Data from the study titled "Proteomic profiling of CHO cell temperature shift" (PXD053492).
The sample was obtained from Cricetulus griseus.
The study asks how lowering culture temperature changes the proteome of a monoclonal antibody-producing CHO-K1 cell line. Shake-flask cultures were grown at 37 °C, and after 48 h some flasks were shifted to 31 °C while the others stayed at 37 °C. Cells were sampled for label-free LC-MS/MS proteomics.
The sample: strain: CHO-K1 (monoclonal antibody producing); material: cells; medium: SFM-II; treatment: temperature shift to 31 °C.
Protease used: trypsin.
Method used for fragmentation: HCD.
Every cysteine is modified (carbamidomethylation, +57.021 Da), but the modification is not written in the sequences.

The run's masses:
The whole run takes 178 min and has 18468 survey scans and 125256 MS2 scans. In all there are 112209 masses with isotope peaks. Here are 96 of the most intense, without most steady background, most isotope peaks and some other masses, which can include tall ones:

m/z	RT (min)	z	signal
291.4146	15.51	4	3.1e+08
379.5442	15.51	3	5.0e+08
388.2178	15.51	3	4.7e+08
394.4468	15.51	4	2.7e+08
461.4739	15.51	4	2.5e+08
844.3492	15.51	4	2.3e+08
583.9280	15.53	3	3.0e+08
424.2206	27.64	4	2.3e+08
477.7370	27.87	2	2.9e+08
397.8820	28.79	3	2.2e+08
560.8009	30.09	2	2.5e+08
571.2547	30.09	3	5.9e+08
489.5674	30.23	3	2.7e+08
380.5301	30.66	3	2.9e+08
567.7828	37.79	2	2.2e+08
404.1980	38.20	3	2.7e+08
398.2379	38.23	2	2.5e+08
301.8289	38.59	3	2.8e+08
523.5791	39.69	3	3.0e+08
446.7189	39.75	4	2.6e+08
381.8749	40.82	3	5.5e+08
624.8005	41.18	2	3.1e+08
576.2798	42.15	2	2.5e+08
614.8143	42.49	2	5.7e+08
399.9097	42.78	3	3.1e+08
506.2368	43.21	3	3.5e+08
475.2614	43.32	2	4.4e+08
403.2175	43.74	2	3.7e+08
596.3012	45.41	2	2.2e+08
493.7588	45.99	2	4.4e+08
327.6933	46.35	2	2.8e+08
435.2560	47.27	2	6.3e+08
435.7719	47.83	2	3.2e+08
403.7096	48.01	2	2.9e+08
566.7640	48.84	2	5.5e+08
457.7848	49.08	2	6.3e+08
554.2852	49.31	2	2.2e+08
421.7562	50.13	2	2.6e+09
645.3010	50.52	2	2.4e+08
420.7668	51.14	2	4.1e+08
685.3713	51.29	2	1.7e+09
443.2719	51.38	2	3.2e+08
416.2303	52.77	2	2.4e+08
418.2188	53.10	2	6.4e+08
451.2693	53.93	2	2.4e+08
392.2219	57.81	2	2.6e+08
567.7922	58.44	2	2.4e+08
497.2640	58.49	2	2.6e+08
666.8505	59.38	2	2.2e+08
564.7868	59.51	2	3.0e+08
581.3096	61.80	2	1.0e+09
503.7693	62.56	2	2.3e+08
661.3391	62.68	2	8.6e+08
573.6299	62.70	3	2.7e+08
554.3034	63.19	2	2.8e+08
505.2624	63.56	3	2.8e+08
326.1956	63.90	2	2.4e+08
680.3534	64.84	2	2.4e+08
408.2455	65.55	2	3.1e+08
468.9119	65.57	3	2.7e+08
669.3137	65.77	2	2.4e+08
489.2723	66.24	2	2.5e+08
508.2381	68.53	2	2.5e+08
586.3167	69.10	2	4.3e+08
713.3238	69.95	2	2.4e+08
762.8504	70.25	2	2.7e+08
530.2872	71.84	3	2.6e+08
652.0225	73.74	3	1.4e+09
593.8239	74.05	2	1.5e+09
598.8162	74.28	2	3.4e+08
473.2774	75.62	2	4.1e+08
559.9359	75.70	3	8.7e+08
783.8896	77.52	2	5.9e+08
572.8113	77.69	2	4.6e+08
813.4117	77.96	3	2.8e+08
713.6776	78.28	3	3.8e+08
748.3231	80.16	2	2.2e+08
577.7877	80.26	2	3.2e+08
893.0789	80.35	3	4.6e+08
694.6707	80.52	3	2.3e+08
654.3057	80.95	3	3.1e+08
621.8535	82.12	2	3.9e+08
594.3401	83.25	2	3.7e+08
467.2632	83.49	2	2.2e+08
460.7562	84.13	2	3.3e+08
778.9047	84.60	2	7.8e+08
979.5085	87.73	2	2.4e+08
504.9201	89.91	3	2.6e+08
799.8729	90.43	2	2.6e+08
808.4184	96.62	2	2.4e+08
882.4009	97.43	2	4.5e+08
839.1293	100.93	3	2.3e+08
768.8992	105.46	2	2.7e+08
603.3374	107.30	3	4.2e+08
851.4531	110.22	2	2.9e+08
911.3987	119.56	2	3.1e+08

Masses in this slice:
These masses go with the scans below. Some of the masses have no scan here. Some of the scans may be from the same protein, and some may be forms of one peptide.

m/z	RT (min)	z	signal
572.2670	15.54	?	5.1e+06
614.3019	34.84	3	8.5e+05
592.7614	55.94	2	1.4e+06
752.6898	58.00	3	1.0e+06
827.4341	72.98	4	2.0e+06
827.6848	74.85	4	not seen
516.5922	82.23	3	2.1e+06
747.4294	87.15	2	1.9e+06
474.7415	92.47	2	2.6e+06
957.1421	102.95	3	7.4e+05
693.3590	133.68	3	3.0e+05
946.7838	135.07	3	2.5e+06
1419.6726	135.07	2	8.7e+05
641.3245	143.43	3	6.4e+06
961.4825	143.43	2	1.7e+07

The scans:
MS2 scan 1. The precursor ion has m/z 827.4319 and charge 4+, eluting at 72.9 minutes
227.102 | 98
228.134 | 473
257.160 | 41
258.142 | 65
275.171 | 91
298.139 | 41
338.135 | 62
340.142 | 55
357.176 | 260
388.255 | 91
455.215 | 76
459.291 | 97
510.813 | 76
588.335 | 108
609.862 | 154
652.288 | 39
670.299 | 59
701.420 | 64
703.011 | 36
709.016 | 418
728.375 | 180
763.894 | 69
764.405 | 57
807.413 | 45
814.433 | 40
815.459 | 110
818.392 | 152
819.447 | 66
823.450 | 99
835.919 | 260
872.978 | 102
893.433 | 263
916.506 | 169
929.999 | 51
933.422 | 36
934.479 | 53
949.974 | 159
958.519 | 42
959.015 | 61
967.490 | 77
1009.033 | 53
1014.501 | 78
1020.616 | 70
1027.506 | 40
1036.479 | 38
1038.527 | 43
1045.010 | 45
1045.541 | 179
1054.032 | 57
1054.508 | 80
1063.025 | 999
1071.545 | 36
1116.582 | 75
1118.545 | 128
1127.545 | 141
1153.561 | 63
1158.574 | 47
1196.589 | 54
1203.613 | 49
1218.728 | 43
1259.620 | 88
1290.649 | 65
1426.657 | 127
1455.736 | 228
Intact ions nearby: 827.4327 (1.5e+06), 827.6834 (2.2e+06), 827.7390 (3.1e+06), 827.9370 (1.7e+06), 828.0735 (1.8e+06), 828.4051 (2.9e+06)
Ions assigned:
y2 +QK 275.171
y3 +L 388.255
y4 +A 459.291
y5 +E 588.335
y6 +L 701.420
y7 +N 815.459
y8 +T 916.506
y9 +E 1045.541
y10 +A 1116.582
y11 +S 1203.613
y12 +S 1290.649
y21++ 1045.010
b9 1020.616
b9++ 510.813
b11 +PT 1218.728
b11++ 609.862
b16++ 823.450
b17++ +V 872.978
b18++ +N 929.999
b19++ +G 958.519
b20++ +T 1009.033
y2-H2O 257.160
y2-NH3 258.142
y21-NH3++ 1036.479
b16-H2O++ 814.433
int NLE 357.176
b19++ isotope 959.015
Possible identities:
  KKPTPIQLNPTPDGSAVNGTSSAETNLEALQK (99%)
Probable co-eluting peptide: QVSGEDAGNNFFLQK, 2+, precursor 827.40. Ions: b2 228.134, y8 967.490, y9 1038.527, y10 1153.561, y13 1426.657

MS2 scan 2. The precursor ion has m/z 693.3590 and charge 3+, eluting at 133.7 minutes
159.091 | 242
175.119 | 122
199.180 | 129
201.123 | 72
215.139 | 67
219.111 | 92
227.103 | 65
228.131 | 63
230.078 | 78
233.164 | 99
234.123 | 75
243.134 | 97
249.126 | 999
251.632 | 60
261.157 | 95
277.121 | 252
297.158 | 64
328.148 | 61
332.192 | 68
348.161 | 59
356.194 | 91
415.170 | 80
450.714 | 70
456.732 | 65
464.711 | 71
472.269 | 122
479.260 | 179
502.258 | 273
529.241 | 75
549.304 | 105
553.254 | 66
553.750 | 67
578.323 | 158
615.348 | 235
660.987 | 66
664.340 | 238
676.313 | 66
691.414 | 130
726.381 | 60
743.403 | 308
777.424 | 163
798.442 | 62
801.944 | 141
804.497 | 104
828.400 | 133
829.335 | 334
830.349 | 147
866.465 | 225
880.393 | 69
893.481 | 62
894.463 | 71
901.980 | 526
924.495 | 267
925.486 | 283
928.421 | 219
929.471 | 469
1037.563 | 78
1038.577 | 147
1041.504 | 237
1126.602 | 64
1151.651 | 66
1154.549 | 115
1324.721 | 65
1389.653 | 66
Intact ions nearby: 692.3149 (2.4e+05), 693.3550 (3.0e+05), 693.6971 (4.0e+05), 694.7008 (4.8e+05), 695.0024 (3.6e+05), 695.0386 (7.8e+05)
Ions assigned:
y1 +R 175.119
y4 +NIF 549.304
y5 +D 664.340
y6 +I 777.424
y7 +F 924.495
y8 +L 1037.563
b4 529.241
b7 +GQD 829.335
b7++ 415.170
b8 +V 928.421
b8++ 464.711
b9 +L 1041.504
Possible identities:
  RDQEGQDVLLFIDNIFR (99%)

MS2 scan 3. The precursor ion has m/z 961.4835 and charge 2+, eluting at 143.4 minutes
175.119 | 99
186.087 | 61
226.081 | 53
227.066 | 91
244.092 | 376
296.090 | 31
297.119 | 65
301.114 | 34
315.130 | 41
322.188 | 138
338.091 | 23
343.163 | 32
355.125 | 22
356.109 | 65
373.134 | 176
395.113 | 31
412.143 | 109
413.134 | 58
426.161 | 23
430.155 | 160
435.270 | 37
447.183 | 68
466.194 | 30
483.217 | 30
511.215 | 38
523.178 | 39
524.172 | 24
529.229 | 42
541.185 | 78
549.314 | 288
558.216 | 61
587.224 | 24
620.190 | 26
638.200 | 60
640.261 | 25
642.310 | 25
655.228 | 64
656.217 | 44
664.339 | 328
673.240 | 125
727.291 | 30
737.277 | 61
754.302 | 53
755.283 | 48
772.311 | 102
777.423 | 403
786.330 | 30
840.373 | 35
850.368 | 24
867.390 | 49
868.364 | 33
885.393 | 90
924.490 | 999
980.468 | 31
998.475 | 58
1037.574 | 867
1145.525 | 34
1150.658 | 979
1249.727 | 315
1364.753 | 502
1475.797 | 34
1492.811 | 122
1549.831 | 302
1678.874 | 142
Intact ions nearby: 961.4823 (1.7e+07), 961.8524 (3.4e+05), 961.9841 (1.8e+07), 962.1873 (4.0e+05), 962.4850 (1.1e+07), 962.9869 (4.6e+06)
Against scan 2, the neutral mass is about 156.10 Da lighter. Recurring here: that scan's y1, y4, y5, y6, y7 and y8. Shifted by that mass: that scan's b4 to 373.134 (b3 here), b7 to 673.240 (b6 here), b8 to 772.311 (b7 here), b9 to 885.393 (b8 here).
Ions assigned:
y1 +R 175.119
y2 +F 322.188
y3 +I 435.270
y4 +N 549.314
y5 +D 664.339
y6 +I 777.423
y7 +F 924.490
y8 +L 1037.574
y9 +L 1150.658
y10 +V 1249.727
y11 +D 1364.753
y12 +Q 1492.811
y13 +G 1549.831
y14 +E 1678.874
b2 +DQ 244.092
b3 +E 373.134
b4 +G 430.155
b5 +Q 558.216
b6 +D 673.240
b7 +V 772.311
b8 +L 885.393
b9 +L 998.475
y12-NH3 1475.797
b2-H2O 226.081
b2-NH3 227.066
b3-H2O 355.125
b3-NH3 356.109
b4-H2O 412.143
b4-NH3 413.134
b5-NH3 541.185
b6-H2O 655.228
b6-NH3 656.217
b7-H2O 754.302
b7-NH3 755.283
b8-NH3 868.364
b9-H2O 980.468
int GQ 186.087
int QEG-H2O 297.119
int GQD 301.114
int QEG 315.130
Possible identities:
  DQEGQDVLLFIDNIFR (99%)

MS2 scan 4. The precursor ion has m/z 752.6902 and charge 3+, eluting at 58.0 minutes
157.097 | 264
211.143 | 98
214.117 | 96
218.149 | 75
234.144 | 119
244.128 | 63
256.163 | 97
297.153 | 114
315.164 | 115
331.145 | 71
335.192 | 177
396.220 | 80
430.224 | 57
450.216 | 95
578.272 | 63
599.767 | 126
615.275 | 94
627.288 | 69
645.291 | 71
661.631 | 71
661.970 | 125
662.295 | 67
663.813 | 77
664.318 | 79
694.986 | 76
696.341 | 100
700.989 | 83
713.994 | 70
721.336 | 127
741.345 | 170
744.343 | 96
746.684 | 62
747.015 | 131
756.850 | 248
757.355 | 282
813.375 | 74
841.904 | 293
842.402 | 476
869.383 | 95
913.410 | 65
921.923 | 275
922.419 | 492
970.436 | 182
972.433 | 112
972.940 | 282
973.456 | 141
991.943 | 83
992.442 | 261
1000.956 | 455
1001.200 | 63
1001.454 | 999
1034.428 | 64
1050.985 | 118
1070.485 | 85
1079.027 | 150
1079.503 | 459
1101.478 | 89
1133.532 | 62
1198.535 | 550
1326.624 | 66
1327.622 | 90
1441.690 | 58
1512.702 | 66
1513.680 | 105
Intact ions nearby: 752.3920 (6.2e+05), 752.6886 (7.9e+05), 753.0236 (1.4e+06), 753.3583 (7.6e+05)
Ions assigned:
y2 +SK 234.144
y3 +T 335.192
y4 +D 450.216
y5 +Q 578.272
y6 +Y 741.345
y7 +Q 869.383
y8 +T 970.436
y9 +M 1101.478
y10 +P 1198.535
y10++ 599.767
y11 +K 1326.624
y11++ 663.813
y12 +D 1441.690
y12++ 721.336
y13 +A 1512.702
y13++ 756.850
y15++ +GI 841.904
y16++ +C 921.923
y17++ +T 972.433
y18++ +G 1000.956
b2 +VG 157.097
b3 +V 256.163
y16-NH3++ 913.410
y18-H2O++ 991.943
y18-NH3++ 992.442
y20-NH3++ 1070.485
b5-H2O 396.220
prec-H2O+++ 746.684
prec-NH3+++ 747.015
int GVG 214.117
int DK 244.128
int ADK 315.164
int CGI 331.145
y11++ isotope 664.318
y13++ isotope 757.355
y15++ isotope 842.402
y16++ isotope 922.419
y18++ isotope 1001.454
y11 isotope 1327.622
Possible identities:
  VGVGTCGIADKPMTQYQDTSK (99%)

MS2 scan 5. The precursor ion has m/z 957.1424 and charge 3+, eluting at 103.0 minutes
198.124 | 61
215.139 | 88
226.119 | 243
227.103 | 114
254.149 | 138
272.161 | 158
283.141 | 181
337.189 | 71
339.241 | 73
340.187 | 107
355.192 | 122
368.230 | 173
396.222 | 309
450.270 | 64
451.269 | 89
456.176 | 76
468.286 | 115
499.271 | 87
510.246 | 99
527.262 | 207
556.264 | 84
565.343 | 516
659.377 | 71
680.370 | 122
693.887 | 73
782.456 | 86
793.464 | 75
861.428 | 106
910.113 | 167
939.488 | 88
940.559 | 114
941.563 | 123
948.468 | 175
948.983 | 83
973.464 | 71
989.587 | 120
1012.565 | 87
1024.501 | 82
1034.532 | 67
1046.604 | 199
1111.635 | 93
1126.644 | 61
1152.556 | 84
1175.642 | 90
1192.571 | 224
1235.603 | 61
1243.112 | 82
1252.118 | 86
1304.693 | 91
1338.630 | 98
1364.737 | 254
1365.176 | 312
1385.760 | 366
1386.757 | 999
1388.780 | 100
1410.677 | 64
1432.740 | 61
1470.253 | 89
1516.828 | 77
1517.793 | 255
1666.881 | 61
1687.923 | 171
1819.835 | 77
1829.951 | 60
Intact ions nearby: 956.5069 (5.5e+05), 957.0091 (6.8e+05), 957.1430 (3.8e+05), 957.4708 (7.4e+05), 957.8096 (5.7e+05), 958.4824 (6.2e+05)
Ions assigned:
y4 468.286
y5 +P 565.343
y6 +D 680.370
y7 +L 793.464
y9 +PV 989.587
y10 +G 1046.604
y11 +E 1175.642
y12 +E 1304.693
y13 +Q 1432.740
y22++ 1192.571
y23++ +T 1243.112
b3 +LGT 272.161
y4-NH3 451.269
b3-H2O 254.149
int PDGAD 456.176
Possible identities:
  LGTITPDGADVYSFQEEGPVLDPHLAK (90%)

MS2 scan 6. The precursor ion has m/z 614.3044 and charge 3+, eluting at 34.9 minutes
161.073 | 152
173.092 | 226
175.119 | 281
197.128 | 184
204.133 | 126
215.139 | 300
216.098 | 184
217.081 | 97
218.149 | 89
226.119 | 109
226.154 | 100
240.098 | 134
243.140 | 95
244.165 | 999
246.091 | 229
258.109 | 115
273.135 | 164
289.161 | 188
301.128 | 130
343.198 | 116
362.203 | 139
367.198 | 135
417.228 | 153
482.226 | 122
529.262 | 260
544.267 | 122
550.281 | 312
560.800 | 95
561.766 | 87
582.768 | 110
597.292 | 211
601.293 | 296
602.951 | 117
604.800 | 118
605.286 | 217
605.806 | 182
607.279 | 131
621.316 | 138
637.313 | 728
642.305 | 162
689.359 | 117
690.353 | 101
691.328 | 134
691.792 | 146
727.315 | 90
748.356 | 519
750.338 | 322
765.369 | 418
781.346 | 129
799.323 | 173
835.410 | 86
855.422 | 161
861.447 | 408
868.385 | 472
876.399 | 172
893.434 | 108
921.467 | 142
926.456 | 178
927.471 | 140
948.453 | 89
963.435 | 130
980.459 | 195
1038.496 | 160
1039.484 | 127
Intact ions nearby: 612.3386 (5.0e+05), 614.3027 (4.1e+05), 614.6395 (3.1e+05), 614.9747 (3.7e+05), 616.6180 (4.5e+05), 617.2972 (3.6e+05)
Ions assigned:
y2 +AK 218.149
y4 +GS 362.203
y6 +ST 550.281
y7 +S 637.313
y8 +Q 765.369
y9 +Q 893.434
y10 +S 980.459
b2 +TA 173.092
b6 691.328
b7 +G 748.356
b8 +L 861.447
y9-NH3 876.399
y10-NH3 963.435
y10-NH3++ 482.226
b5-NH3++ 273.135
int GSA 216.098
Possible identities:
  TANKFEGLSQQSSTGSAK (99%)

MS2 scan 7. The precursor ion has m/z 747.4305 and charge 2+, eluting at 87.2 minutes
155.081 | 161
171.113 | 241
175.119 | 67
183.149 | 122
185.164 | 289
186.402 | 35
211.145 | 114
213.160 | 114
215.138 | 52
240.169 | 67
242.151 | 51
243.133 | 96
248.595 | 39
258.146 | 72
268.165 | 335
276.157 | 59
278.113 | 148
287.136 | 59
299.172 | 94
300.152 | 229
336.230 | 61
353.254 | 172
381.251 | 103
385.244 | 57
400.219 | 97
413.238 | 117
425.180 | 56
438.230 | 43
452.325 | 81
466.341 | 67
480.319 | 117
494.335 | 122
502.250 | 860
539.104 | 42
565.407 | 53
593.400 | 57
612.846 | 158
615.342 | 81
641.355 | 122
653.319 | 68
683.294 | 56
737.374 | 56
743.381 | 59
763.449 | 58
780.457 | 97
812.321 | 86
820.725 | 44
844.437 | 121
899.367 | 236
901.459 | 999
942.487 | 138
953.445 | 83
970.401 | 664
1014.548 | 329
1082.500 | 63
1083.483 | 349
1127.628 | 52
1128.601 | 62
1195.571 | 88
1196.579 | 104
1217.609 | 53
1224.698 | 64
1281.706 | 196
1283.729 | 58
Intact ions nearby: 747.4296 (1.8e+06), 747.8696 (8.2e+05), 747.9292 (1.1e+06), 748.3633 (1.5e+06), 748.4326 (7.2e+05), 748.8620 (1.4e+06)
Ions assigned:
y2 +EK 276.157
y4 +PE 502.250
y5 +I 615.342
y6 +Q 743.381
y7 +T 844.437
y8 +G 901.459
y9 +I 1014.548
y10 +L 1127.628
y11 +P 1224.698
y11++ 612.846
y12 +G 1281.706
y12++ 641.355
b2 +VL 213.160
b5 +GPL 480.319
b6 +I 593.400
y2-H2O 258.146
a2 185.164
a5 452.325
a6 565.407
int GP 155.081
int PL-CO 183.149
int PL 211.145
int QI 242.151
int LGP 268.165
int GTQ 287.136
int LGPL 381.251
int LIGT 385.244
int IGTQ 400.219
Possible identities:
  VLGPLIGTQIPEEK (99%)
Probable co-eluting peptide: GLELIASENFCSR, 2+, precursor 748.37. Ions: b2 171.113, y1 175.119, b4 413.238, y5 683.294, y7 899.367, y8 970.401, y9 1083.483, y10 1196.579

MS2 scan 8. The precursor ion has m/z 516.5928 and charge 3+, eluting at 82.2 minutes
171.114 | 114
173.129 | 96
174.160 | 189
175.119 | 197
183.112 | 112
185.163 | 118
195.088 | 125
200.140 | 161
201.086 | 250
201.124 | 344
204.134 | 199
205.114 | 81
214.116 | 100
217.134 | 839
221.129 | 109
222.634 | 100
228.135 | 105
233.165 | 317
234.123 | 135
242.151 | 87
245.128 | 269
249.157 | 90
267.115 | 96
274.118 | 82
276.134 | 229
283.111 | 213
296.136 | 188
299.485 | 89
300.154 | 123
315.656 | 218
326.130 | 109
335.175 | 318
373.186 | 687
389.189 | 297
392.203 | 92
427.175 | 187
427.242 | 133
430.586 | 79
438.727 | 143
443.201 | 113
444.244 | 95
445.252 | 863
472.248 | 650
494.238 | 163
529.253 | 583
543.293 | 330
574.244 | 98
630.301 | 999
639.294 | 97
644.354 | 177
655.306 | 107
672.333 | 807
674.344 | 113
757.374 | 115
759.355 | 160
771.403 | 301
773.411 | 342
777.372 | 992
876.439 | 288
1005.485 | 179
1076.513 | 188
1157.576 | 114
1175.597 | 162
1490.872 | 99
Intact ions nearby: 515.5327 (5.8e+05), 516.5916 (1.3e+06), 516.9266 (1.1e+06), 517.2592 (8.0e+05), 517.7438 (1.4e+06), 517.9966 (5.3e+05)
Ions assigned:
y2 +GK 204.134
y3 +M 335.175
y5 +GH 529.253
y6 +T 630.301
y6++ 315.656
y7 +F 777.372
y7++ 389.189
y8 +V 876.439
y8++ 438.727
y9 +E 1005.485
y10 +A 1076.513
y11 +V 1175.597
b2 +PF 245.128
b3 +Q 373.186
b4 +V 472.248
b5 +A 543.293
b6 +E 672.333
b7 +V 771.403
y7-H2O 759.355
y9-H2O++ 494.238
y11-H2O 1157.576
b6-NH3 655.306
a2 217.134
int VA 171.114
int GH 195.088
int QV-CO 200.140
int AE 201.086
int QV 228.135
int FQ 276.134
int TGH 296.136
int VAE 300.154
int GHM 326.130
int TGHM 427.175
int FTGH 443.201
Possible identities:
  PFQVAEVFTGHMGK (99%)

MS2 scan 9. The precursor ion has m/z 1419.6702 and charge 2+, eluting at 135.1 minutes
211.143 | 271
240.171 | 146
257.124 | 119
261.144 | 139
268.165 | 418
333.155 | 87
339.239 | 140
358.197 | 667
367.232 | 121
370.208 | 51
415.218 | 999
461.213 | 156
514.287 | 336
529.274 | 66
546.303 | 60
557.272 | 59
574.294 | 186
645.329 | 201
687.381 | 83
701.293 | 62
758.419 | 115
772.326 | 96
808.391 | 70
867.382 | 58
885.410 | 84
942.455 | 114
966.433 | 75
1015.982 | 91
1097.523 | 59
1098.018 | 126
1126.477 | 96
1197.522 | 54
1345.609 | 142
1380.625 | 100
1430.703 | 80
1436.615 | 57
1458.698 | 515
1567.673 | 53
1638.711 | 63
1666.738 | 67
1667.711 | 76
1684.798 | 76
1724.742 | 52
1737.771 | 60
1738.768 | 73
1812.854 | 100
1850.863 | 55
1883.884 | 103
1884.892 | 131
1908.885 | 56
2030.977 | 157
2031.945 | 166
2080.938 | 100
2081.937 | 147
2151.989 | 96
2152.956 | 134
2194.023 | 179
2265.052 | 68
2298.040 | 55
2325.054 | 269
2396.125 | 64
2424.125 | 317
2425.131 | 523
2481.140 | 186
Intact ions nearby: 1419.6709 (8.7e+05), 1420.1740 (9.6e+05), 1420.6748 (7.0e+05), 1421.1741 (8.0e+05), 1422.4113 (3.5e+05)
Ions assigned:
y2 +IE 261.144
y3 +P 358.197
y4 +G 415.218
y5 +V 514.287
y6 +M 645.329
y7 +Y 808.391
y16 1908.885
y18 +GD 2080.938
y19 +A 2151.989
y20 +L 2265.052
b3 +GFQ 333.155
b4 +Q 461.213
b5 +I 574.294
b6 +L 687.381
b7 +A 758.419
b12 1345.609
b13 +L 1458.698
b15 +PE 1684.798
b16 +Q 1812.854
b17 +A 1883.884
b17++ 942.455
b18 +F 2030.977
b18++ 1015.982
b19 +Y 2194.023
b19++ 1097.523
b20 +M 2325.054
b21 +V 2424.125
b22 +G 2481.140
b5-NH3 557.272
a5 546.303
a13 1430.703
a21 2396.125
int LP 211.143
int QQ 257.124
int GPI 268.165
int VGPI 367.232
int QQI 370.208
b19++ isotope 1098.018
b17 isotope 1884.892
y18 isotope 2081.937
b21 isotope 2425.131
Possible identities:
  GFQQILAGDYDHLPEQAFYMVGPIE (99%)

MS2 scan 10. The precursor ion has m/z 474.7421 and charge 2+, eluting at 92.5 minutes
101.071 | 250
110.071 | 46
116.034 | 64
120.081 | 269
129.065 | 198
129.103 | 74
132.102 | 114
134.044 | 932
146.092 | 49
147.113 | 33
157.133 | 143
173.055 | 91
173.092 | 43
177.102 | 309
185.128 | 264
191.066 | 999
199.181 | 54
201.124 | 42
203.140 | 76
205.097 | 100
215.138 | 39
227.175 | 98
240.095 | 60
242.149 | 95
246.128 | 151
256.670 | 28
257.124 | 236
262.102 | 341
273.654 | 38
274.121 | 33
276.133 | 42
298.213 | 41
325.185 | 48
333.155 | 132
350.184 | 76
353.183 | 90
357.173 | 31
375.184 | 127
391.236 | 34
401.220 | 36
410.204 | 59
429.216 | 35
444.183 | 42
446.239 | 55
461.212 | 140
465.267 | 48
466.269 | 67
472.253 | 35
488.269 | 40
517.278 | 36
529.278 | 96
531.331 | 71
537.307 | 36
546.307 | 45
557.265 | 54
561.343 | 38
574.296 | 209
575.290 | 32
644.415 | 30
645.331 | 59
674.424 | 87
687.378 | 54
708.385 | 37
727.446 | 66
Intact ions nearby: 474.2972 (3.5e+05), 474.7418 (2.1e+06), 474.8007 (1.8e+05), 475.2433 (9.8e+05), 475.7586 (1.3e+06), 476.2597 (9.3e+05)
Relative to scan 9, the neutral mass is about 1889.86 Da lighter. The peaks in common include scan 9's b3, b4, b5 and b6.
Ions assigned:
y1 +D 134.044
y2 +G 191.066
y3 +A 262.102
y4 +L 375.184
y5 +I 488.269
b2 +GF 205.097
b3 +Q 333.155
b4 +Q 461.212
b5 +I 574.296
b6 +L 687.378
y1-H2O 116.034
y2-H2O 173.055
y4-H2O 357.173
b4-NH3 444.183
b5-NH3 557.265
a2 177.102
int AG 129.065
int LA-CO 157.133
int LA 185.128
int IL-CO 199.181
int IL 227.175
int QI 242.149
int QQ 257.124
int FQ 276.133
int ILA 298.213
int FQQI 517.278
Q immonium 101.071
F immonium 120.081
Possible identities:
  GFQQILAGD (99%)

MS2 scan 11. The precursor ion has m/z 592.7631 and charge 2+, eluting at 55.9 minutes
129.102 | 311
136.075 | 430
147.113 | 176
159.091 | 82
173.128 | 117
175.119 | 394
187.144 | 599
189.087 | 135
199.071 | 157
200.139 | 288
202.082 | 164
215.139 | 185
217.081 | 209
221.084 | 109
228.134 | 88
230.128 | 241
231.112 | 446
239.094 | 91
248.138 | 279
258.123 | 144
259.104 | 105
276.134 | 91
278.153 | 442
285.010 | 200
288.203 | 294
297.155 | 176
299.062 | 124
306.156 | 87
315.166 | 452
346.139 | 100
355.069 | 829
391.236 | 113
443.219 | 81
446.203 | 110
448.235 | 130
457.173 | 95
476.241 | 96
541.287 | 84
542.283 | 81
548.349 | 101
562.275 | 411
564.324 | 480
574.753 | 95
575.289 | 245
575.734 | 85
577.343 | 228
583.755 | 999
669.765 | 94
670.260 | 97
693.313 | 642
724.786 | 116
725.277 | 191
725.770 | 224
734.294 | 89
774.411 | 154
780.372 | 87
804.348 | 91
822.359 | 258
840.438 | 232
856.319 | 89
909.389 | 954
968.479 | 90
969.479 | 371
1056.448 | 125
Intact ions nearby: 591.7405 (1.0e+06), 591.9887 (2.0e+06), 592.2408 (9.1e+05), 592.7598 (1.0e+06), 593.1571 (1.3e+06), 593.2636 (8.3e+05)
Ions assigned:
y1 +R 175.119
y2 +L 288.203
y3 +C 448.235
y4 +N 562.275
y5 +M 693.313
y6 +E 822.359
y7 +S 909.389
y8 +F 1056.448
b2 +QF 276.134
y6-H2O 804.348
b2-H2O 258.123
b2-NH3 259.104
b3-NH3 346.139
a2 248.138
prec-H2O++ 583.755
Possible identities:
  QFSEMNCLR (99%)

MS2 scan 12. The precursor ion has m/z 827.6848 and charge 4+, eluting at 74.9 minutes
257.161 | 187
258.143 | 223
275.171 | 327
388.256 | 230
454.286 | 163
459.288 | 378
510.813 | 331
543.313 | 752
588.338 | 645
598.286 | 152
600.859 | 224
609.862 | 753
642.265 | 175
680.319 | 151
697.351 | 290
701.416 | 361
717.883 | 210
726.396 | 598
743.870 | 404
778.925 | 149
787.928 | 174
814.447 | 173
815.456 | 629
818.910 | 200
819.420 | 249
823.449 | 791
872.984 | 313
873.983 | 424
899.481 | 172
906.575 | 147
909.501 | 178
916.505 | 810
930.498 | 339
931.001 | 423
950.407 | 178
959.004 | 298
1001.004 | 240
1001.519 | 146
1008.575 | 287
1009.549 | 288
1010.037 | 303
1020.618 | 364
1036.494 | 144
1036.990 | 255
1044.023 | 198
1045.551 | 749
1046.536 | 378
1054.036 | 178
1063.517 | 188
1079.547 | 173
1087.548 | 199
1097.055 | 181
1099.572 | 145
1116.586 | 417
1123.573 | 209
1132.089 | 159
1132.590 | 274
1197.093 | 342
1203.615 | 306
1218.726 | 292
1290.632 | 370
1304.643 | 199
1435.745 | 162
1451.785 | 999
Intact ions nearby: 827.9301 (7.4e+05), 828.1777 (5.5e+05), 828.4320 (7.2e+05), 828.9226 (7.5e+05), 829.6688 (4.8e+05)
Against scan 1, this peptide measures about 1.01 Da heavier. Recurring here: that scan's y5, y6, y7, y8, y9, y10, y11 and y12. Shifted by that mass, divided by the ion's charge: that scan's b18++ to 930.498, b19++ to 959.004.
Ions assigned:
y2 +QK 275.171
y3 +L 388.256
y4 +A 459.288
y5 +E 588.338
y6 +L 701.416
y7 +N 815.456
y8 +T 916.505
y9 +E 1045.551
y10 +A 1116.586
y11 +S 1203.615
y12 +S 1290.632
b8 906.575
b9 +N 1020.618
b9++ 510.813
b11 +PT 1218.726
b11++ 609.862
b15++ 787.928
b16++ +A 823.449
b17++ +V 872.984
b18++ +N(deam) 930.498
b19++ +G 959.004
b23++ 1132.089
y2-H2O 257.161
y2-NH3 258.143
y8-NH3 899.481
y10-NH3 1099.572
y21-H2O++ 1036.494
y21-NH3++ 1036.990
b11-H2O++ 600.859
b15-H2O++ 778.925
b16-H2O++ 814.447
b20-NH3++ 1001.004
b21-H2O++ 1044.023
b22-H2O++ 1087.548
b23-NH3++ 1123.573
b18++ isotope 931.001
b23++ isotope 1132.590
Possible identities:
  KKPTPIQLNPTPDGSAVN(deam)GTSSAETNLEALQK (85%)

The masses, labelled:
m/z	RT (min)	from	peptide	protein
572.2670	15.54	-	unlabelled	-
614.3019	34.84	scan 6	TANKFEGLSQQSSTGSAK	Asap1
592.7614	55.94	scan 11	QFSEMNCLR	Glutathione S-transferase theta-2 (G3HY07)
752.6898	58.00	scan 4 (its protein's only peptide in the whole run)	VGVGTCGIADKPMTQYQDTSK	Smndc1 (rests on one peptide)
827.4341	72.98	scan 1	KKPTPIQLNPTPDGSAVNGTSSAETNLEALQK	MAP2K1
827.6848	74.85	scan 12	KKPTPIQLNPTPDGSAVN(deam)GTSSAETNLEALQK	MAP2K1
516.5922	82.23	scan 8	PFQVAEVFTGHMGK	ATP synthase subunit beta (G3HRN0)
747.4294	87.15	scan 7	VLGPLIGTQIPEEK	Glutathione S-transferase theta-2 (G3HY07)
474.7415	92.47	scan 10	GFQQILAGD	ATP synthase subunit beta (G3HRN0)
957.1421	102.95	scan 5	LGTITPDGADVYSFQEEGPVLDPHLAK	Usp13
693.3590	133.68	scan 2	RDQEGQDVLLFIDNIFR	ATP synthase subunit beta (G3HRN0)
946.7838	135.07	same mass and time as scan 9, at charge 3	GFQQILAGDYDHLPEQAFYMVGPIE	ATP synthase subunit beta (G3HRN0)
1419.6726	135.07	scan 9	GFQQILAGDYDHLPEQAFYMVGPIE	ATP synthase subunit beta (G3HRN0)
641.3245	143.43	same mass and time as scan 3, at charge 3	DQEGQDVLLFIDNIFR	ATP synthase subunit beta (G3HRN0)
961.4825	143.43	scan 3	DQEGQDVLLFIDNIFR	ATP synthase subunit beta (G3HRN0)

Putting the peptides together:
- Scans 2, 3, 8, 9 and 10: 5 peptides of ATP synthase subunit beta (I79_013474, G3HRN0). These scans cover residues 299-315, 472-485 and 495-519 of its 534 residues.
- Scans 7 and 11: 2 peptides of Glutathione S-transferase theta-2 (LOC100766034, G3HY07). These scans cover residues 44-52 and 118-131 of its 244 residues.